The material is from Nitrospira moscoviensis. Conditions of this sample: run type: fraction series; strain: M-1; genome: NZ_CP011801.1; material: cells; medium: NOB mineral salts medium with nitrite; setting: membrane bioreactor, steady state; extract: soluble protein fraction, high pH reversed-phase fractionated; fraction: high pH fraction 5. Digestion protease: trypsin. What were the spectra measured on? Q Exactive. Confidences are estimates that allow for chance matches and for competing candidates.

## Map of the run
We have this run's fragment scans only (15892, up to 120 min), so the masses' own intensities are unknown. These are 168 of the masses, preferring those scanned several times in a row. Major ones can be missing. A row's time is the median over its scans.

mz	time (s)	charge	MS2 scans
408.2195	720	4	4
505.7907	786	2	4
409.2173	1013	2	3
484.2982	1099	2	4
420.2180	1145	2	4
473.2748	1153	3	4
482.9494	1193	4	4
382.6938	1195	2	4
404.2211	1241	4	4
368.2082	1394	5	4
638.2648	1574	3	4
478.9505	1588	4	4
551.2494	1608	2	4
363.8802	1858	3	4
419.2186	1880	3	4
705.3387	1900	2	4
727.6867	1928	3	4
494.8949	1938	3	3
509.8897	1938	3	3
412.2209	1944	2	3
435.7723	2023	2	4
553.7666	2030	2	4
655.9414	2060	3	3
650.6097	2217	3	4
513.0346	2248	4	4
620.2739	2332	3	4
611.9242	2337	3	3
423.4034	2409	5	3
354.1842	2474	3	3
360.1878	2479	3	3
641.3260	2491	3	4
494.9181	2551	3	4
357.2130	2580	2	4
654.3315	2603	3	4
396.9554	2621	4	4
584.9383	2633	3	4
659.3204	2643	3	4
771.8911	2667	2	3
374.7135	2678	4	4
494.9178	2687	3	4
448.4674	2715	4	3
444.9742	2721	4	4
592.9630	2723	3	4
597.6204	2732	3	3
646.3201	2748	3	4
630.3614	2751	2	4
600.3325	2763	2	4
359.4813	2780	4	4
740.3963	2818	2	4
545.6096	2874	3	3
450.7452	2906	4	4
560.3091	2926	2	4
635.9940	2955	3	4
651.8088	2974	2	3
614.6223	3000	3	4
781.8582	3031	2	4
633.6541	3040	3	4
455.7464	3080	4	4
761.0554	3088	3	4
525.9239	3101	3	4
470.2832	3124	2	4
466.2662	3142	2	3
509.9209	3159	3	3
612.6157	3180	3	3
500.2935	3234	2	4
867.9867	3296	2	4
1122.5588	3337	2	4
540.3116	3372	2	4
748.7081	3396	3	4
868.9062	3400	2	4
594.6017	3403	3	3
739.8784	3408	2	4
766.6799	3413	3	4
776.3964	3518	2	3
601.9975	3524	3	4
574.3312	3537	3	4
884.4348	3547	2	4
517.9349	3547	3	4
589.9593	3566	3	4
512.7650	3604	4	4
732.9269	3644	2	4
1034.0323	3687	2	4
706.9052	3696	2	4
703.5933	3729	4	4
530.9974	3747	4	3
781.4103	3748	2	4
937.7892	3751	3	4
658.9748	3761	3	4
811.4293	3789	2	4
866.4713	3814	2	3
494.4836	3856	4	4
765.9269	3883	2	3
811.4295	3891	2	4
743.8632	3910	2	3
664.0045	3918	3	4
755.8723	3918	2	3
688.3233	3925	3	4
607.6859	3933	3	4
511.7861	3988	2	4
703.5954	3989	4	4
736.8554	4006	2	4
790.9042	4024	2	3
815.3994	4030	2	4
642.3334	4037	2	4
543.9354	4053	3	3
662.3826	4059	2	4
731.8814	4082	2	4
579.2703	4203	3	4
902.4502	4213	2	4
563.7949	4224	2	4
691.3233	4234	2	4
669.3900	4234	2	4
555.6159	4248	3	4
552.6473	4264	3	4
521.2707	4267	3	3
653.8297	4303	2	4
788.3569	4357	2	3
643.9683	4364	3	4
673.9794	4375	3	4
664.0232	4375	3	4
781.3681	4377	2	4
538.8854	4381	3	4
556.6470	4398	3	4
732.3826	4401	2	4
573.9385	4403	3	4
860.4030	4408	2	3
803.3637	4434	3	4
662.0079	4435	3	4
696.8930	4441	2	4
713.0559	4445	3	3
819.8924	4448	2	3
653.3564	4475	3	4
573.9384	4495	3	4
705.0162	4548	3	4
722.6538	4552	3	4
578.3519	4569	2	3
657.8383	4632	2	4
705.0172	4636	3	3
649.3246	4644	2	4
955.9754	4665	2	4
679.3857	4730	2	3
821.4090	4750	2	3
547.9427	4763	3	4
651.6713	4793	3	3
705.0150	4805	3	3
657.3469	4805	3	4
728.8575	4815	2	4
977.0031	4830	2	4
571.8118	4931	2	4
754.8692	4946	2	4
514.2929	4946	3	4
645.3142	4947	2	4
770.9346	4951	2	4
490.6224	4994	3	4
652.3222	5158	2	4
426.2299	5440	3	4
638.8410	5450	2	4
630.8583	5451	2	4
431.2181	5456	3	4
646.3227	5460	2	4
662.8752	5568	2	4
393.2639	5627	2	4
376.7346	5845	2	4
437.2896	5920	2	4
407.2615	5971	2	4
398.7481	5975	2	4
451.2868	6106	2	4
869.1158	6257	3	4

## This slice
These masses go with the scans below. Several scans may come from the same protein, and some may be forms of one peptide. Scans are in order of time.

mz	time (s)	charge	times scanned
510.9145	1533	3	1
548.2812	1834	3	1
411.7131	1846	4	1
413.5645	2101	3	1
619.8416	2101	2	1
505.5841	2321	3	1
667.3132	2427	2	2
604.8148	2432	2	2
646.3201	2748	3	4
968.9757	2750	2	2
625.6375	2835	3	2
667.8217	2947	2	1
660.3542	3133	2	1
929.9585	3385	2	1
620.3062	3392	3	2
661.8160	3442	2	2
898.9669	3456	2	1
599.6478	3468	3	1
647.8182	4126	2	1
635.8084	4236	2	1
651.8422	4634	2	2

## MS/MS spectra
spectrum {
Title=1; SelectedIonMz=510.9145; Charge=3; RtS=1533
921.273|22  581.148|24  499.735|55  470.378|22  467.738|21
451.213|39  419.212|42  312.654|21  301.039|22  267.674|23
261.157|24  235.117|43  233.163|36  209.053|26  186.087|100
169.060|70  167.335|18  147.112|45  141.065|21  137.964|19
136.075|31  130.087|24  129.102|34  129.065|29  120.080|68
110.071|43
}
Fragment ions: b2 (186.087); b2-NH3 (169.060); imm. F (120.080); y9(2+) (499.735); y1 (147.112); imm. H (110.071); int PH (235.117); y8-CH4SO(2+) (419.212); y8(2+) (451.213); int FL-CO (233.163); y1-H2O (129.102); y1-NH3 (130.087); int FL (261.157); y9-CH4SO(2+) (467.738)
Proposed peptide: GQFLSPHEM(ox)GNAVK (prob. 0.90)
From: 2-dehydro-3-deoxyphosphooctonate aldolase (kdsA, A0A0K2GGE4)

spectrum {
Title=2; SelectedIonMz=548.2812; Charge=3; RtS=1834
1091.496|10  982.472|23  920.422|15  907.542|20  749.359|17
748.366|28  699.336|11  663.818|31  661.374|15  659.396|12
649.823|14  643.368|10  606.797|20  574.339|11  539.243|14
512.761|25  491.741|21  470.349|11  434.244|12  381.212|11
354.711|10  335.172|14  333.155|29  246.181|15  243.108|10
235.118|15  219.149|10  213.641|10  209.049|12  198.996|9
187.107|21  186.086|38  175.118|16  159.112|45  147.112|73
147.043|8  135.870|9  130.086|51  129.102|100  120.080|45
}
Fragment ions: y1-H2O (129.102); y1 (147.112); y1-NH3 (130.086); y3(2+) (159.112); imm. F (120.080); int GQ (186.086); b12(2+) (663.818); int GQF (333.155); y7 (748.366); b9(2+) (512.761); y9 (982.472); y9(2+) (491.741); b11(2+) (606.797); y14-NH3(2+) (749.359); int PH (235.118); y2 (246.181); b6 (661.374); b5 (574.339); b13(2+) (699.336); b6-H2O (643.368); int GNA (243.108)
Proposed peptide: KGQFLSPHEMGNAVK (prob. 0.99)
From: 2-dehydro-3-deoxyphosphooctonate aldolase (kdsA, A0A0K2GGE4)

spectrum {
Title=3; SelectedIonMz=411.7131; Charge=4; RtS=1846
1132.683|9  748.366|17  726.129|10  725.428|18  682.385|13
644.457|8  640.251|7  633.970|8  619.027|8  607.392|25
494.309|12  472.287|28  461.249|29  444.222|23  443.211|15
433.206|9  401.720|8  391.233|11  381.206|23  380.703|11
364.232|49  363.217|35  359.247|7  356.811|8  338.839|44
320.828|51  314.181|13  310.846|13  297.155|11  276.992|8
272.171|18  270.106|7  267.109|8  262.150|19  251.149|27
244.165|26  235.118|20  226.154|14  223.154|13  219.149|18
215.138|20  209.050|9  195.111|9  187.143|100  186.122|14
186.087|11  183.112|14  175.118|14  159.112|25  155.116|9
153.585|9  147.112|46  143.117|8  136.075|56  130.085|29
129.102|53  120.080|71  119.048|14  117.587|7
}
Fragment ions: imm. F (120.080); y1-H2O (129.102); y1 (147.112); b4 (461.249); y1-NH3 (130.085); y3(2+) (159.112); b4-NH3 (444.222); y7 (748.366); y8(2+) (443.211); b2 (186.122); b3 (314.181); b3-NH3 (297.155)
Proposed peptide: KGQFLSPHEMGNAVK as its M+1 isotope (prob. 0.99)
From: 2-dehydro-3-deoxyphosphooctonate aldolase (kdsA, A0A0K2GGE4)

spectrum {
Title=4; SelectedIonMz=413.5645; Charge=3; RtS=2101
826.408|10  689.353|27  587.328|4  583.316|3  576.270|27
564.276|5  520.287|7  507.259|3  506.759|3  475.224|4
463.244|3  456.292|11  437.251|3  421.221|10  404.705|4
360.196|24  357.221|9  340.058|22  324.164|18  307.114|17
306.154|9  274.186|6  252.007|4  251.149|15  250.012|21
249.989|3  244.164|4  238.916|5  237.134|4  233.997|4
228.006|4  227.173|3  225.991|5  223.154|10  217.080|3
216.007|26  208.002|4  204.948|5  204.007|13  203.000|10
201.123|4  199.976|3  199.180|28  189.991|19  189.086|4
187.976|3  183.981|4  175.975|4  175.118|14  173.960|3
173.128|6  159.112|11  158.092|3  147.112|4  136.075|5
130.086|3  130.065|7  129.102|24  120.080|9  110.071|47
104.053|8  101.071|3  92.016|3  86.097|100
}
Fragment ions: imm. L/I (86.097); imm. H (110.071); a2 (199.180); y5 (576.270); y6 (689.353); y3 (360.196); int SVH (324.164); int HL (251.149); y1 (175.118); int HL-CO (223.154); y7 (826.408); int SVH-H2O (306.154); int IS-CO (173.128); y7-H2O(2+) (404.705); int TD-CO (189.086); int VH (237.134); y4 (475.224); int IS (201.123); int ISVH (437.251); y9(2+) isotope (507.259); y9(2+) (506.759); y8(2+) (463.244); b2 (227.173); y1-NH3 (158.092); int TD (217.080); imm. Q (101.071)
Proposed peptide: LISVHLTDGQR (prob. 0.99)
From: DNA gyrase subunit A (gyrA, A0A0K2G694)

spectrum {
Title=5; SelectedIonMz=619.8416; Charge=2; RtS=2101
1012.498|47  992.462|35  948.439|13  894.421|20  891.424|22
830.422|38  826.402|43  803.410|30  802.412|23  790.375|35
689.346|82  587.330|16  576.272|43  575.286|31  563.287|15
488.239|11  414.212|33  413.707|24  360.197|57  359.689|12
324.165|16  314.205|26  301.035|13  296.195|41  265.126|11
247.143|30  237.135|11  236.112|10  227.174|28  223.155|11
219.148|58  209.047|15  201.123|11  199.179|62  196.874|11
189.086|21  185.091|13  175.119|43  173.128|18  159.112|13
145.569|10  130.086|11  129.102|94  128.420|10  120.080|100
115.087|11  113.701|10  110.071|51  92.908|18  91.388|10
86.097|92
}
Same neutral mass as scan 4, in a different charge state and at about the same time. Recurring here: scan 4's b2, y1, y3, y5, y6 and y7.
Fragment ions: imm. L/I (86.097); y6 (689.346); a2 (199.179); y3 (360.197); imm. H (110.071); y9 (1012.498); y1 (175.119); y5 (576.272); y7 (826.402); b3-H2O (296.195); b2 (227.174); b3 (314.205); y7(2+) (413.707); int IS-CO (173.128); int SVH (324.165); int VH (237.135); int IS (201.123)
Proposed peptide: LISVHLTDGQR (prob. 0.99)
From: DNA gyrase subunit A (gyrA, A0A0K2G694)

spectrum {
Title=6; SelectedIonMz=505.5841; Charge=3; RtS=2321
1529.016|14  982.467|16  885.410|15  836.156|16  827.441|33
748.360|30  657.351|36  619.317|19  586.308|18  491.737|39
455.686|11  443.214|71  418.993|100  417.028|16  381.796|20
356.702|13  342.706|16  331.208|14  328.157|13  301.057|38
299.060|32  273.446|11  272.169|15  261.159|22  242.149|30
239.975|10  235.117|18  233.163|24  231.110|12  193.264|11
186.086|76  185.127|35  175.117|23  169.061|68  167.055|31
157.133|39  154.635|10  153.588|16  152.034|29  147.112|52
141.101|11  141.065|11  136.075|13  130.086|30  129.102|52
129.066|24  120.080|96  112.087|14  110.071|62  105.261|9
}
Compared with scan 1, the neutral mass is about 15.99 Da lighter. The peaks in common include that scan's b2 and y1. Moved by the same mass, divided by the ion's charge: scan 1's y8(2+) to 443.214, y9(2+) to 491.737.
Fragment ions: imm. F (120.080); b2 (186.086); y8(2+) (443.214); b2-NH3 (169.061); imm. H (110.071); y1-H2O (129.102); y1 (147.112); y9(2+) (491.737); y1-NH3 (130.086); y7 (748.360); y6 (619.317); y9 (982.467); y8 (885.410)
Proposed peptide: GQFLSPHEMGNAVK (prob. 0.90)
From: 2-dehydro-3-deoxyphosphooctonate aldolase (kdsA, A0A0K2GGE4)

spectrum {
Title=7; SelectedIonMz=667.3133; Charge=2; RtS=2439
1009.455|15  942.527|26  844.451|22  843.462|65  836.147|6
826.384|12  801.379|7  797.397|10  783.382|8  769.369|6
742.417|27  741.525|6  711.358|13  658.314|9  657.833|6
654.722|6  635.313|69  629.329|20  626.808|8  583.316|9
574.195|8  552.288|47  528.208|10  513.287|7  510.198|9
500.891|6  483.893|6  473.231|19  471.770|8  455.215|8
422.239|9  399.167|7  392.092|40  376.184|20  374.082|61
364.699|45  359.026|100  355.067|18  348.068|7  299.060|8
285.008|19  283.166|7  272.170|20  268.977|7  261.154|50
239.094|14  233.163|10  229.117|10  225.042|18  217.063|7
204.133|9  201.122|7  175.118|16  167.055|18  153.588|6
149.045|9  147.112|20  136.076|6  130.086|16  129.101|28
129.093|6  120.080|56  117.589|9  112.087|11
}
Fragment ions: no assignments
Proposed peptide: unknown

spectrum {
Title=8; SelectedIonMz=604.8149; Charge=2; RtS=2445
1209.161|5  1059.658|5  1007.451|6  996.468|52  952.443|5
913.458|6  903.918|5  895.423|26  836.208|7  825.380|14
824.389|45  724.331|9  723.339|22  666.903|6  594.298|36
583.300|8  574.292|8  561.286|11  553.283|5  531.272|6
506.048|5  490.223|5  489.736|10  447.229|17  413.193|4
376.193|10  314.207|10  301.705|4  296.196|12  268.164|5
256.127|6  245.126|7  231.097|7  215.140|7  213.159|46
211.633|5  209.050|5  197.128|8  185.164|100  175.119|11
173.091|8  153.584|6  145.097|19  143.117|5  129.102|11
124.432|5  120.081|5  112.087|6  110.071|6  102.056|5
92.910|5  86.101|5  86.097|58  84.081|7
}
Fragment ions: a2 (185.164); imm. L/I (86.097); y9 (996.468); b2 (213.159); y7 (824.389); y5 (594.298); y8 (895.423); y6 (723.339); int TA-CO (145.097); y4 (447.229); b3-H2O (296.196); y1 (175.119); y9-H2O(2+) (489.736); b3 (314.207); y3 (376.193); int TA (173.091); int LT-H2O (197.128); y2-NH3 (245.126); int LT (215.140); int TE (231.097); imm. R-NH3 (112.087); y9-NH3(2+) (490.223); imm. F (120.081)
Proposed peptide: VLTATEFANSR (prob. 0.99)
From: Precorrin-4 C(11)-methyltransferase (cobM, A0A0K2GAQ3)

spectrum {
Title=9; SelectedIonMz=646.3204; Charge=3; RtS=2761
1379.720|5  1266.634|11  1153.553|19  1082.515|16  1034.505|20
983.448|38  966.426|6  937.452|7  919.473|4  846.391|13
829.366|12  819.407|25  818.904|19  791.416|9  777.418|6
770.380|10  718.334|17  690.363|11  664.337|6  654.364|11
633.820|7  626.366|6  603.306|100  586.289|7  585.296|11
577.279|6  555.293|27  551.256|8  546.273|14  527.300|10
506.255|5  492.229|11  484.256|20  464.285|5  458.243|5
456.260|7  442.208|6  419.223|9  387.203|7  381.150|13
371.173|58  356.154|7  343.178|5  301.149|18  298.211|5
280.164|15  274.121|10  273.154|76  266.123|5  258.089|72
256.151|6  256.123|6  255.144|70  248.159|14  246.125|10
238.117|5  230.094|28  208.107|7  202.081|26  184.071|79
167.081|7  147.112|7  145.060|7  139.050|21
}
Fragment ions: y6 (603.306); b3-H2O (184.071); a4 (273.154); int PC(cam) (258.089); int PC(cam)L (371.173); y9 (983.448); int PC(cam)-CO (230.094); int PC(cam)LLA (555.293); b3 (202.081); y15(2+) isotope (819.407); int PC(cam)LL (484.256); y15(2+) (818.904); y11 (1153.553); b4 (301.149); y7 (718.334); y10 (1082.515); y2 (248.159); int HQD (381.150); y8 (846.391); y8-NH3 (829.366); y13(2+) (690.363); int PC(cam)LLAV (654.364); y9(2+) (492.229); y12 (1266.634); y6-H2O (585.296); int C(cam)L-CO (246.125); y14(2+) (770.380); int C(cam)L (274.121); y4 (419.223); y1 (147.112); int C(cam)LL (387.203); int PSGN (356.154); y12(2+) (633.820); b2 (145.060); y11(2+) (577.279); y9-NH3 (966.426); int HQ (266.123); int C(cam)LLA (458.243); y13 (1379.720); int LLA (298.211); y5 (506.255)
Proposed peptide: GSGVPC(cam)LLAVHQDPSGNTK (prob. 0.99)
From: Ketol-acid reductoisomerase (NADP(+)) (ilvC, A0A0K2G8M2)

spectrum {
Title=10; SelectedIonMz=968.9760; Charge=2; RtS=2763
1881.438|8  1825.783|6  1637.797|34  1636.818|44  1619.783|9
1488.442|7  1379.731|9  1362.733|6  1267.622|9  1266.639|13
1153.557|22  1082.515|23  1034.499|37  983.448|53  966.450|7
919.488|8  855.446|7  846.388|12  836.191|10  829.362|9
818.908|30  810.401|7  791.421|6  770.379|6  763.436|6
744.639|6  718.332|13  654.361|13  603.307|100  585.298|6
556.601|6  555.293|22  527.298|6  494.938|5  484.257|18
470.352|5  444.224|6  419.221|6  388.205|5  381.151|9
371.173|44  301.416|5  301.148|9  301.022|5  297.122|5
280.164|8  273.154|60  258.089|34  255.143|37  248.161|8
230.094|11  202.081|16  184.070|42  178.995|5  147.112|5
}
Same neutral mass as scan 9, in a different charge state and at about the same time. Recurring here: that scan's y8, y9, y10, y11, y12, y13, y14(2+) and y15(2+).
Fragment ions: y6 (603.307); a4 (273.154); y9 (983.448); y15 (1636.818); int PC(cam)L (371.173); b3-H2O (184.070); int PC(cam) (258.089); y15(2+) (818.908); y10 (1082.515); y11 (1153.557); int PC(cam)LLA (555.293); int PC(cam)LL (484.257); b3 (202.081); int PC(cam)LLAV (654.361); y12 (1266.639); y7 (718.332); y8 (846.388); int PC(cam)-CO (230.094); y15-NH3 (1619.783); int HQD (381.151); y13 (1379.731); b4 (301.148); y8-NH3 (829.362); y2 (248.161); b9 (855.446); y15-NH3(2+) (810.401); y6-H2O (585.298); y14(2+) (770.379); y4 (419.221); y1 (147.112)
Proposed peptide: GSGVPC(cam)LLAVHQDPSGNTK (prob. 0.99)
From: Ketol-acid reductoisomerase (NADP(+)) (ilvC, A0A0K2G8M2)

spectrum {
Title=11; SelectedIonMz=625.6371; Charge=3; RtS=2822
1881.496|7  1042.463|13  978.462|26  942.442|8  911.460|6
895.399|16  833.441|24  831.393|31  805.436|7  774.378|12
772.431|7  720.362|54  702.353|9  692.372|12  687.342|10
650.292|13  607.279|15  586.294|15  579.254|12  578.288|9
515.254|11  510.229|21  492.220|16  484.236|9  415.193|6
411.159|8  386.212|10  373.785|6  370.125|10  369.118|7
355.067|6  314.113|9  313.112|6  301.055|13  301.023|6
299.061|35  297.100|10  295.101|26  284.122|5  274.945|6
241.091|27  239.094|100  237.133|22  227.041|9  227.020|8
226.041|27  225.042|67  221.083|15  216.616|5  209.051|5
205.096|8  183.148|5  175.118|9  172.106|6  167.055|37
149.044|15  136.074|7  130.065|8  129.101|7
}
Fragment ions: b7 (720.362); y8-CH4SO (831.393); y9-CH4SO (978.462); b8 (833.441); b2 (237.133); b5 (510.229); y8 (895.399); b5-H2O (492.220); y5-CH4SO (586.294); b6 (607.279); y5 (650.292); y9 (1042.463); a7 (692.372); y4 (579.254); y4-CH4SO (515.254); y3-CH4SO (386.212); y6-CH4SO (687.342); b7-H2O (702.353); y1 (175.118); int HTGD (411.159)
Proposed peptide: VHTGDPLIFGSTAEQM(ox)R (prob. 0.99)
From: Precorrin-4 C(11)-methyltransferase (cobM, A0A0K2GAQ3)

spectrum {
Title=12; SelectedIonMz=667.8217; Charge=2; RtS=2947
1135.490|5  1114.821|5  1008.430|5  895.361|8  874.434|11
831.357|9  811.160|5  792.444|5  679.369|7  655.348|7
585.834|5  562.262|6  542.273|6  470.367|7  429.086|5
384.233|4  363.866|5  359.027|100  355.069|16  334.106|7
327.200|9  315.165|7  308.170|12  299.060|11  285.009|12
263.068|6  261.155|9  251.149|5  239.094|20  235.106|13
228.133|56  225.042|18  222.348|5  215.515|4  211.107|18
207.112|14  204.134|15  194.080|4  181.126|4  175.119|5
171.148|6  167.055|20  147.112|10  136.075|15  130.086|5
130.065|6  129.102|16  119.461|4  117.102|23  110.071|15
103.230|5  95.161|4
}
Fragment ions: b2 (228.133); b2-NH3 (211.107); y1-H2O (129.102); y1 (147.112); b3 (327.200); y7-CH4SO (831.357); y2 (261.155); y7 (895.361); int DAM(ox) (334.106); y4 (562.262); y1-NH3 (130.086)
Proposed peptide: VQVIDAM(ox)WDNK (prob. 0.99)
From: YokE-like PH domain-containing protein (NITMOv2_0928, A0A0K2G9U2)

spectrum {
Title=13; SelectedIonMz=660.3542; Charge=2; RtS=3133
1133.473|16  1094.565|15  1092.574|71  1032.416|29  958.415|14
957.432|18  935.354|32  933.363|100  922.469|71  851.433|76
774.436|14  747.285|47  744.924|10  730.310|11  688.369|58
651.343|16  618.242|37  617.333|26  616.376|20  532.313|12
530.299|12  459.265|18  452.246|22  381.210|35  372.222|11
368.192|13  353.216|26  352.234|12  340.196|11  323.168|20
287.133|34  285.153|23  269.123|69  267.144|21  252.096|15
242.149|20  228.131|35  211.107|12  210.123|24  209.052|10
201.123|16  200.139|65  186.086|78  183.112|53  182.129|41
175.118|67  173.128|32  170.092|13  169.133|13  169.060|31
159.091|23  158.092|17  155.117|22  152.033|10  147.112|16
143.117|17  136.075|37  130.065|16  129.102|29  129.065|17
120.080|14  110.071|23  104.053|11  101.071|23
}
Fragment ions: y9 (851.433); y10 (922.469); y12 (1092.574); y1 (175.118); a2 (200.139); y8 (688.369); imm. Y (136.075); b2 (228.131); b4-NH3 (381.210); y7 (617.333); b2-H2O (210.123); a1 (101.071); b3 (285.153); b5-NH3 (452.246); b3-H2O (267.144); int GLA (242.149); y5 (459.265); y1-NH3 (158.092); parent-H2O(2+) (651.343); b2-NH3 (211.107); y6 (530.299)
Proposed peptide: QVGLAYASAIGGGR (prob. 0.99)
From: Ketol-acid reductoisomerase (NADP(+)) (ilvC, A0A0K2G8M2)

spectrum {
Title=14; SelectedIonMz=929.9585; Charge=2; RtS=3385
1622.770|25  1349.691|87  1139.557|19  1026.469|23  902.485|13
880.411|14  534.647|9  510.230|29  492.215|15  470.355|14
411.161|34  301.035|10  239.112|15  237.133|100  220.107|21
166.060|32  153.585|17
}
Relative to scan 11, the neutral mass is about 15.99 Da lighter. Shared peaks include that scan's b2 and b5. Moved by the same mass: that scan's y9 to 1026.469.
Fragment ions: b2 (237.133); y12 (1349.691); int HTGD (411.161); b5 (510.230); y15 (1622.770); y9 (1026.469); y10 (1139.557); b5-H2O (492.215); int HT (239.112); y16(2+) (880.411)
Proposed peptide: VHTGDPLIFGSTAEQMR (prob. 0.90)
From: Precorrin-4 C(11)-methyltransferase (cobM, A0A0K2GAQ3)

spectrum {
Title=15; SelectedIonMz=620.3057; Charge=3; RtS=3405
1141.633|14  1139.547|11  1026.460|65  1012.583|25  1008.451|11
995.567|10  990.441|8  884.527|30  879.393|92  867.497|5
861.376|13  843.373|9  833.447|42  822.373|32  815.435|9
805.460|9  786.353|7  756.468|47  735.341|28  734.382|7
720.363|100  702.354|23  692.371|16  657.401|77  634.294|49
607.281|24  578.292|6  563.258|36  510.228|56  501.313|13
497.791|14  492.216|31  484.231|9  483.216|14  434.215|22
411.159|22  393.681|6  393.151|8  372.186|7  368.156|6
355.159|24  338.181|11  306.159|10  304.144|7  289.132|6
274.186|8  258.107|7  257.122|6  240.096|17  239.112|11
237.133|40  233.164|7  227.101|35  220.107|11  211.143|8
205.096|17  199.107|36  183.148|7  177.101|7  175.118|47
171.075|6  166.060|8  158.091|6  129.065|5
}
Same neutral mass as scan 14, at another charge and at about the same time. Recurring here: that scan's b2, b5, y9 and y10.
Fragment ions: b7 (720.363); y8 (879.393); y9 (1026.460); b5 (510.228); y5 (634.294); y1 (175.118); b8 (833.447); b2 (237.133); y4 (563.258); y7 (822.373); b5-H2O (492.216); y6 (735.341); b6 (607.281); b7-H2O (702.354); y3 (434.215); int HTGD (411.159); int FG (205.096); int EQ-H2O (240.096); a7 (692.371); y8-H2O (861.376); y9-H2O (1008.451); y10 (1139.547); b3 (338.181); int HT (239.112); y2 (306.159); b8-H2O (815.435); int PL (211.143); b6(2+) (304.144); int EQ (258.107); int PL-CO (183.148); int FG-CO (177.101); y1-NH3 (158.091); y2-NH3 (289.132)
Proposed peptide: VHTGDPLIFGSTAEQMR (prob. 0.99)
From: Precorrin-4 C(11)-methyltransferase (cobM, A0A0K2GAQ3)

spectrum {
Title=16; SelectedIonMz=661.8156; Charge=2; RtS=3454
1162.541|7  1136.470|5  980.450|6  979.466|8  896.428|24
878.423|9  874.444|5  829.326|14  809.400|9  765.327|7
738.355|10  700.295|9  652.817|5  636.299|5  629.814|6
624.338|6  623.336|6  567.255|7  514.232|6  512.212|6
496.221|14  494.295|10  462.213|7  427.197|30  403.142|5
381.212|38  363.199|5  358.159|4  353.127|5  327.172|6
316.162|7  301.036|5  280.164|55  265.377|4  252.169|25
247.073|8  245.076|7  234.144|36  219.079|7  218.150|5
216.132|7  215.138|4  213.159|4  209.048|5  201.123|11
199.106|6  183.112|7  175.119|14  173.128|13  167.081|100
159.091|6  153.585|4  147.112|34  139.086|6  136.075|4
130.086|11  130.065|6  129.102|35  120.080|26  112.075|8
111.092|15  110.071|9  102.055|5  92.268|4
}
Fragment ions: y3 (381.212); y2 (234.144); y1-H2O (129.102); y1 (147.112); b4 (427.197); imm. F (120.080); y8 (896.428); b8 (829.326); b5-H2O (496.221); y1-NH3 (130.086); y4 (494.295); y6 (738.355); y7 (809.400); y8-H2O (878.423); b7 (700.295); b6-H2O (567.255); y2-H2O (216.132); b5 (514.232); y5 (623.336); int SADE (403.142); y3-H2O (363.199); parent-H2O(2+) (652.817); imm. E (102.055); int DEI (358.159)
Proposed peptide: (fo)-PGLMSADEIFSK (prob. 0.85)
From: YokE-like PH domain-containing protein (NITMOv2_0928, A0A0K2G9U2)

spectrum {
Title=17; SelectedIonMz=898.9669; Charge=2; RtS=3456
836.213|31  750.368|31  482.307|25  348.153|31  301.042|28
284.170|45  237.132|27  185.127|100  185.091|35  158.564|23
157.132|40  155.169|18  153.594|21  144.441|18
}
Fragment ions: b2 (185.127); y2 (284.170); a2 (157.132); int PS (185.091); int PSY (348.153); y14(2+) (750.368); b5 (482.307)
Proposed peptide: ALLPSYGADC(cam)PVAVVHK (prob. 0.90)
From: Precorrin-4 C(11)-methyltransferase (cobM, A0A0K2GAQ3)

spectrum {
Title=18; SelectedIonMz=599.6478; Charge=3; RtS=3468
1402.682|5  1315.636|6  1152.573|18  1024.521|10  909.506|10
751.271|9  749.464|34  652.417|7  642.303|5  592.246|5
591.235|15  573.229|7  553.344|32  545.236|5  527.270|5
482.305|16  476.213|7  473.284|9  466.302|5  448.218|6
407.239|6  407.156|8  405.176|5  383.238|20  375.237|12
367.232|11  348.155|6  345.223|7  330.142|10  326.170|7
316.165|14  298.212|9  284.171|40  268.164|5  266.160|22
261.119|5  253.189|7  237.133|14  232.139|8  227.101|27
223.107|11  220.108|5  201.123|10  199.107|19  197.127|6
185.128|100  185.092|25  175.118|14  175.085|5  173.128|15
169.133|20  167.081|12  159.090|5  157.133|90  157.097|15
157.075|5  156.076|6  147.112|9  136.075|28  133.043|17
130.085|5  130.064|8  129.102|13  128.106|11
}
Fragment ions: b2 (185.128); a2 (157.133); y2 (284.171); y7 (749.464); y5 (553.344); imm. Y (136.075); int PS (185.092); y2-H2O (266.160); int PV-CO (169.133); y3 (383.238); y11 (1152.573); imm. C(cam) (133.043); int PS-CO (157.097); int PSYGAD (591.235); int VH (237.133); y1-H2O (129.102); int PS-H2O (167.081); y7(2+) (375.237); int PVAV (367.232); int PSY-H2O (330.142); y9 (1024.521); y1 (147.112); b3 (298.212); int YGAD (407.156); y6 (652.417); int PSYGA (476.213); b13 (1315.636); int PSY (348.155); int PV (197.127); int AVVH (407.239); int PVAVV (466.302); int PVA (268.164); int PSYG (405.176); y1-NH3 (130.085); y13 (1402.682)
Proposed peptide: ALLPSYGADC(cam)PVAVVHK (prob. 0.99)
From: Precorrin-4 C(11)-methyltransferase (cobM, A0A0K2GAQ3)

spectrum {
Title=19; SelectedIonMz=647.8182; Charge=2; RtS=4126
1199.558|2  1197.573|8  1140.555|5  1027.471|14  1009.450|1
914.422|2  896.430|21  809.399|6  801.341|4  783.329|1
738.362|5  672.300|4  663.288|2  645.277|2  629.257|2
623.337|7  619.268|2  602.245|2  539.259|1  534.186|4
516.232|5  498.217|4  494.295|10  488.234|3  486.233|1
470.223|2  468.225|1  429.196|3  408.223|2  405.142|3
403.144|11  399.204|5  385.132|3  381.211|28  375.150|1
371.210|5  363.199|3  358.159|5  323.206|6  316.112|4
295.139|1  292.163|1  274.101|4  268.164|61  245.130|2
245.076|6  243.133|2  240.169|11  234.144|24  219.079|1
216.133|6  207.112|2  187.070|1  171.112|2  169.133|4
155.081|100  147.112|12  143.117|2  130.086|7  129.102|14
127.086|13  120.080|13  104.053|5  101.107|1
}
Relative to scan 16, the neutral mass is about 27.99 Da lighter. Shared peaks include that scan's y1, y2, y3, y4, y5, y6, y7 and y8. Moved by the same mass: that scan's b4 to 399.204, b5 to 486.233, b7 to 672.300, b8 to 801.341.
Fragment ions: b2 (155.081); b3 (268.164); y3 (381.211); y2 (234.144); y8 (896.430); y1-H2O (129.102); y9 (1027.471); a2 (127.086); imm. F (120.080); y1 (147.112); a3 (240.169); int SADE (403.144); y4 (494.295); y11 (1197.573); y5 (623.337); y1-NH3 (130.086); y7 (809.399); y2-H2O (216.133); int DE (245.076); imm. M (104.053); int DEI (358.159); a4 (371.210); y6 (738.362); b4 (399.204); y10 (1140.555); b8 (801.341); int ADE (316.112); int SAD (274.101); b7 (672.300); int MSAD (405.142); int ADEI (429.196); y3-H2O (363.199); b9 (914.422); int GL (171.112); int GL-CO (143.117); int EI (243.133); int LM (245.130); b5-H2O (468.225); b8-H2O (783.329); int MS (219.079); b5 (486.233); imm. K (101.107); int AD (187.070); b6-H2O (539.259)
Proposed peptide: PGLMSADEIFSK (prob. 0.99)
From: YokE-like PH domain-containing protein (NITMOv2_0928, A0A0K2G9U2)

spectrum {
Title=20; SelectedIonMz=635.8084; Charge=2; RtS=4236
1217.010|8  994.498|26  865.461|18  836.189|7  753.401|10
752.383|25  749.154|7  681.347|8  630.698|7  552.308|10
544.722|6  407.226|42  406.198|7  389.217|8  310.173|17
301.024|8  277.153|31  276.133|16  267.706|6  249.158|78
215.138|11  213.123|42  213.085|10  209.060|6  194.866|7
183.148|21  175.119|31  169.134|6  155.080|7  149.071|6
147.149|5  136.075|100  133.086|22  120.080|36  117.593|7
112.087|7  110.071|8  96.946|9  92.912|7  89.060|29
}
Fragment ions: y4 (407.226); y2 (213.123); imm. F (120.080); y3 (310.173); b2 (276.133); b3 (389.217)
Proposed peptide: FQLMAGDTPPPP (prob. 0.90)
From: DUF1653 domain-containing protein (NITMOv2_4809, A0A0K2GKM0)

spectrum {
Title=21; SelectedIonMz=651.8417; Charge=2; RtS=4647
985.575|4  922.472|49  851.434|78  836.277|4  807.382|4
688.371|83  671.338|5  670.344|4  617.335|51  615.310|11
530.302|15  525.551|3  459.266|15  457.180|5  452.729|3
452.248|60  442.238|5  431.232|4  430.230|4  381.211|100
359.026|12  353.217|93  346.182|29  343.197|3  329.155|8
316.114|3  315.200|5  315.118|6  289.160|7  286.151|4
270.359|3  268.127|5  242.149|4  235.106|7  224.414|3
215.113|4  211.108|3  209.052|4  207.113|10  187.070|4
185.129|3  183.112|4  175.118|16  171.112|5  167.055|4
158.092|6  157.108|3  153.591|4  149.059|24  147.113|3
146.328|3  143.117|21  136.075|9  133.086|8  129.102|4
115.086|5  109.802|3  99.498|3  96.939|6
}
Compared with scan 13, the neutral mass is about 17.03 Da lighter. Recurring here: scan 13's y1, y5, y6, y7, y8, y9 and y10. Moved by the same mass: that scan's b2 to 211.108, b3 to 268.127.
Fragment ions: b4 (381.211); a4 (353.217); y8 (688.371); y9 (851.434); b5 (452.248); y7 (617.335); y10 (922.472); y4 (346.182); int GL-CO (143.117); y1 (175.118); y5 (459.266); y6 (530.302); b6 (615.310); int AY-CO (207.113); imm. Y (136.075); y4-NH3 (329.155); y3 (289.160); int AY (235.106); y1-NH3 (158.092); int GL (171.112); y5-NH3 (442.238); y8-NH3 (671.338); b3 (268.127); a2 (183.112); int GLA (242.149); y2-NH3 (215.113); b2 (211.108); y10-H2O(2+) (452.729); int LA (185.129); int ASAI (343.197); y1-H2O (157.108)
Proposed peptide: (pyro)-QVGLAYASAIGGGR (prob. 0.99)
From: Ketol-acid reductoisomerase (NADP(+)) (ilvC, A0A0K2G8M2)

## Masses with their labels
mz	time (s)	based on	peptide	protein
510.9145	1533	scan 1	GQFLSPHEM(ox)GNAVK	kdsA
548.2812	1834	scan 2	KGQFLSPHEMGNAVK	kdsA
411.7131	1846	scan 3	KGQFLSPHEMGNAVK as its M+1 isotope	kdsA
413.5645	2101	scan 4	LISVHLTDGQR	gyrA
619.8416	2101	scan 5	LISVHLTDGQR	gyrA
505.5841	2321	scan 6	GQFLSPHEMGNAVK	kdsA
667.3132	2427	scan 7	unknown	-
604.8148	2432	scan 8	VLTATEFANSR	cobM
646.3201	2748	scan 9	GSGVPC(cam)LLAVHQDPSGNTK	ilvC
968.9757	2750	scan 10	GSGVPC(cam)LLAVHQDPSGNTK	ilvC
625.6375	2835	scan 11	VHTGDPLIFGSTAEQM(ox)R	cobM
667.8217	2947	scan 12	VQVIDAM(ox)WDNK	YokE-like PH domain-containing protein (A0A0K2G9U2)
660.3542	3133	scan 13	QVGLAYASAIGGGR	ilvC
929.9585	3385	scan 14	VHTGDPLIFGSTAEQMR	cobM
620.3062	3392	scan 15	VHTGDPLIFGSTAEQMR	cobM
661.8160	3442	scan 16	(fo)-PGLMSADEIFSK	YokE-like PH domain-containing protein (A0A0K2G9U2)
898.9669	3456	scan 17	ALLPSYGADC(cam)PVAVVHK	cobM
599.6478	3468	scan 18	ALLPSYGADC(cam)PVAVVHK	cobM
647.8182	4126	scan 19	PGLMSADEIFSK	YokE-like PH domain-containing protein (A0A0K2G9U2)
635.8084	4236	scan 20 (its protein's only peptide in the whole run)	FQLMAGDTPPPP	DUF1653 domain-containing protein (A0A0K2GKM0) (rests on one peptide)
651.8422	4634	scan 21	(pyro)-QVGLAYASAIGGGR	ilvC

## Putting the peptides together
- Scans 1, 2, 3 and 6: 2 peptides of 2-dehydro-3-deoxyphosphooctonate aldolase (kdsA, A0A0K2GGE4). These scans cover residues 138-152 of its 275 residues.
- Scans 8, 11, 14, 15, 17 and 18: 3 peptides of Precorrin-4 C(11)-methyltransferase (cobM, A0A0K2GAQ3). These scans cover residues 79-95, 175-191 and 227-237 of its 263 residues.
- Scans 9, 10, 13 and 21: 2 peptides of Ketol-acid reductoisomerase (NADP(+)) (ilvC, A0A0K2G8M2). These scans cover residues 142-174 of its 337 residues.
- Scans 12, 16 and 19: 2 peptides of YokE-like PH domain-containing protein (NITMOv2_0928, A0A0K2G9U2). These scans cover residues 2-13 and 102-112 of its 160 residues.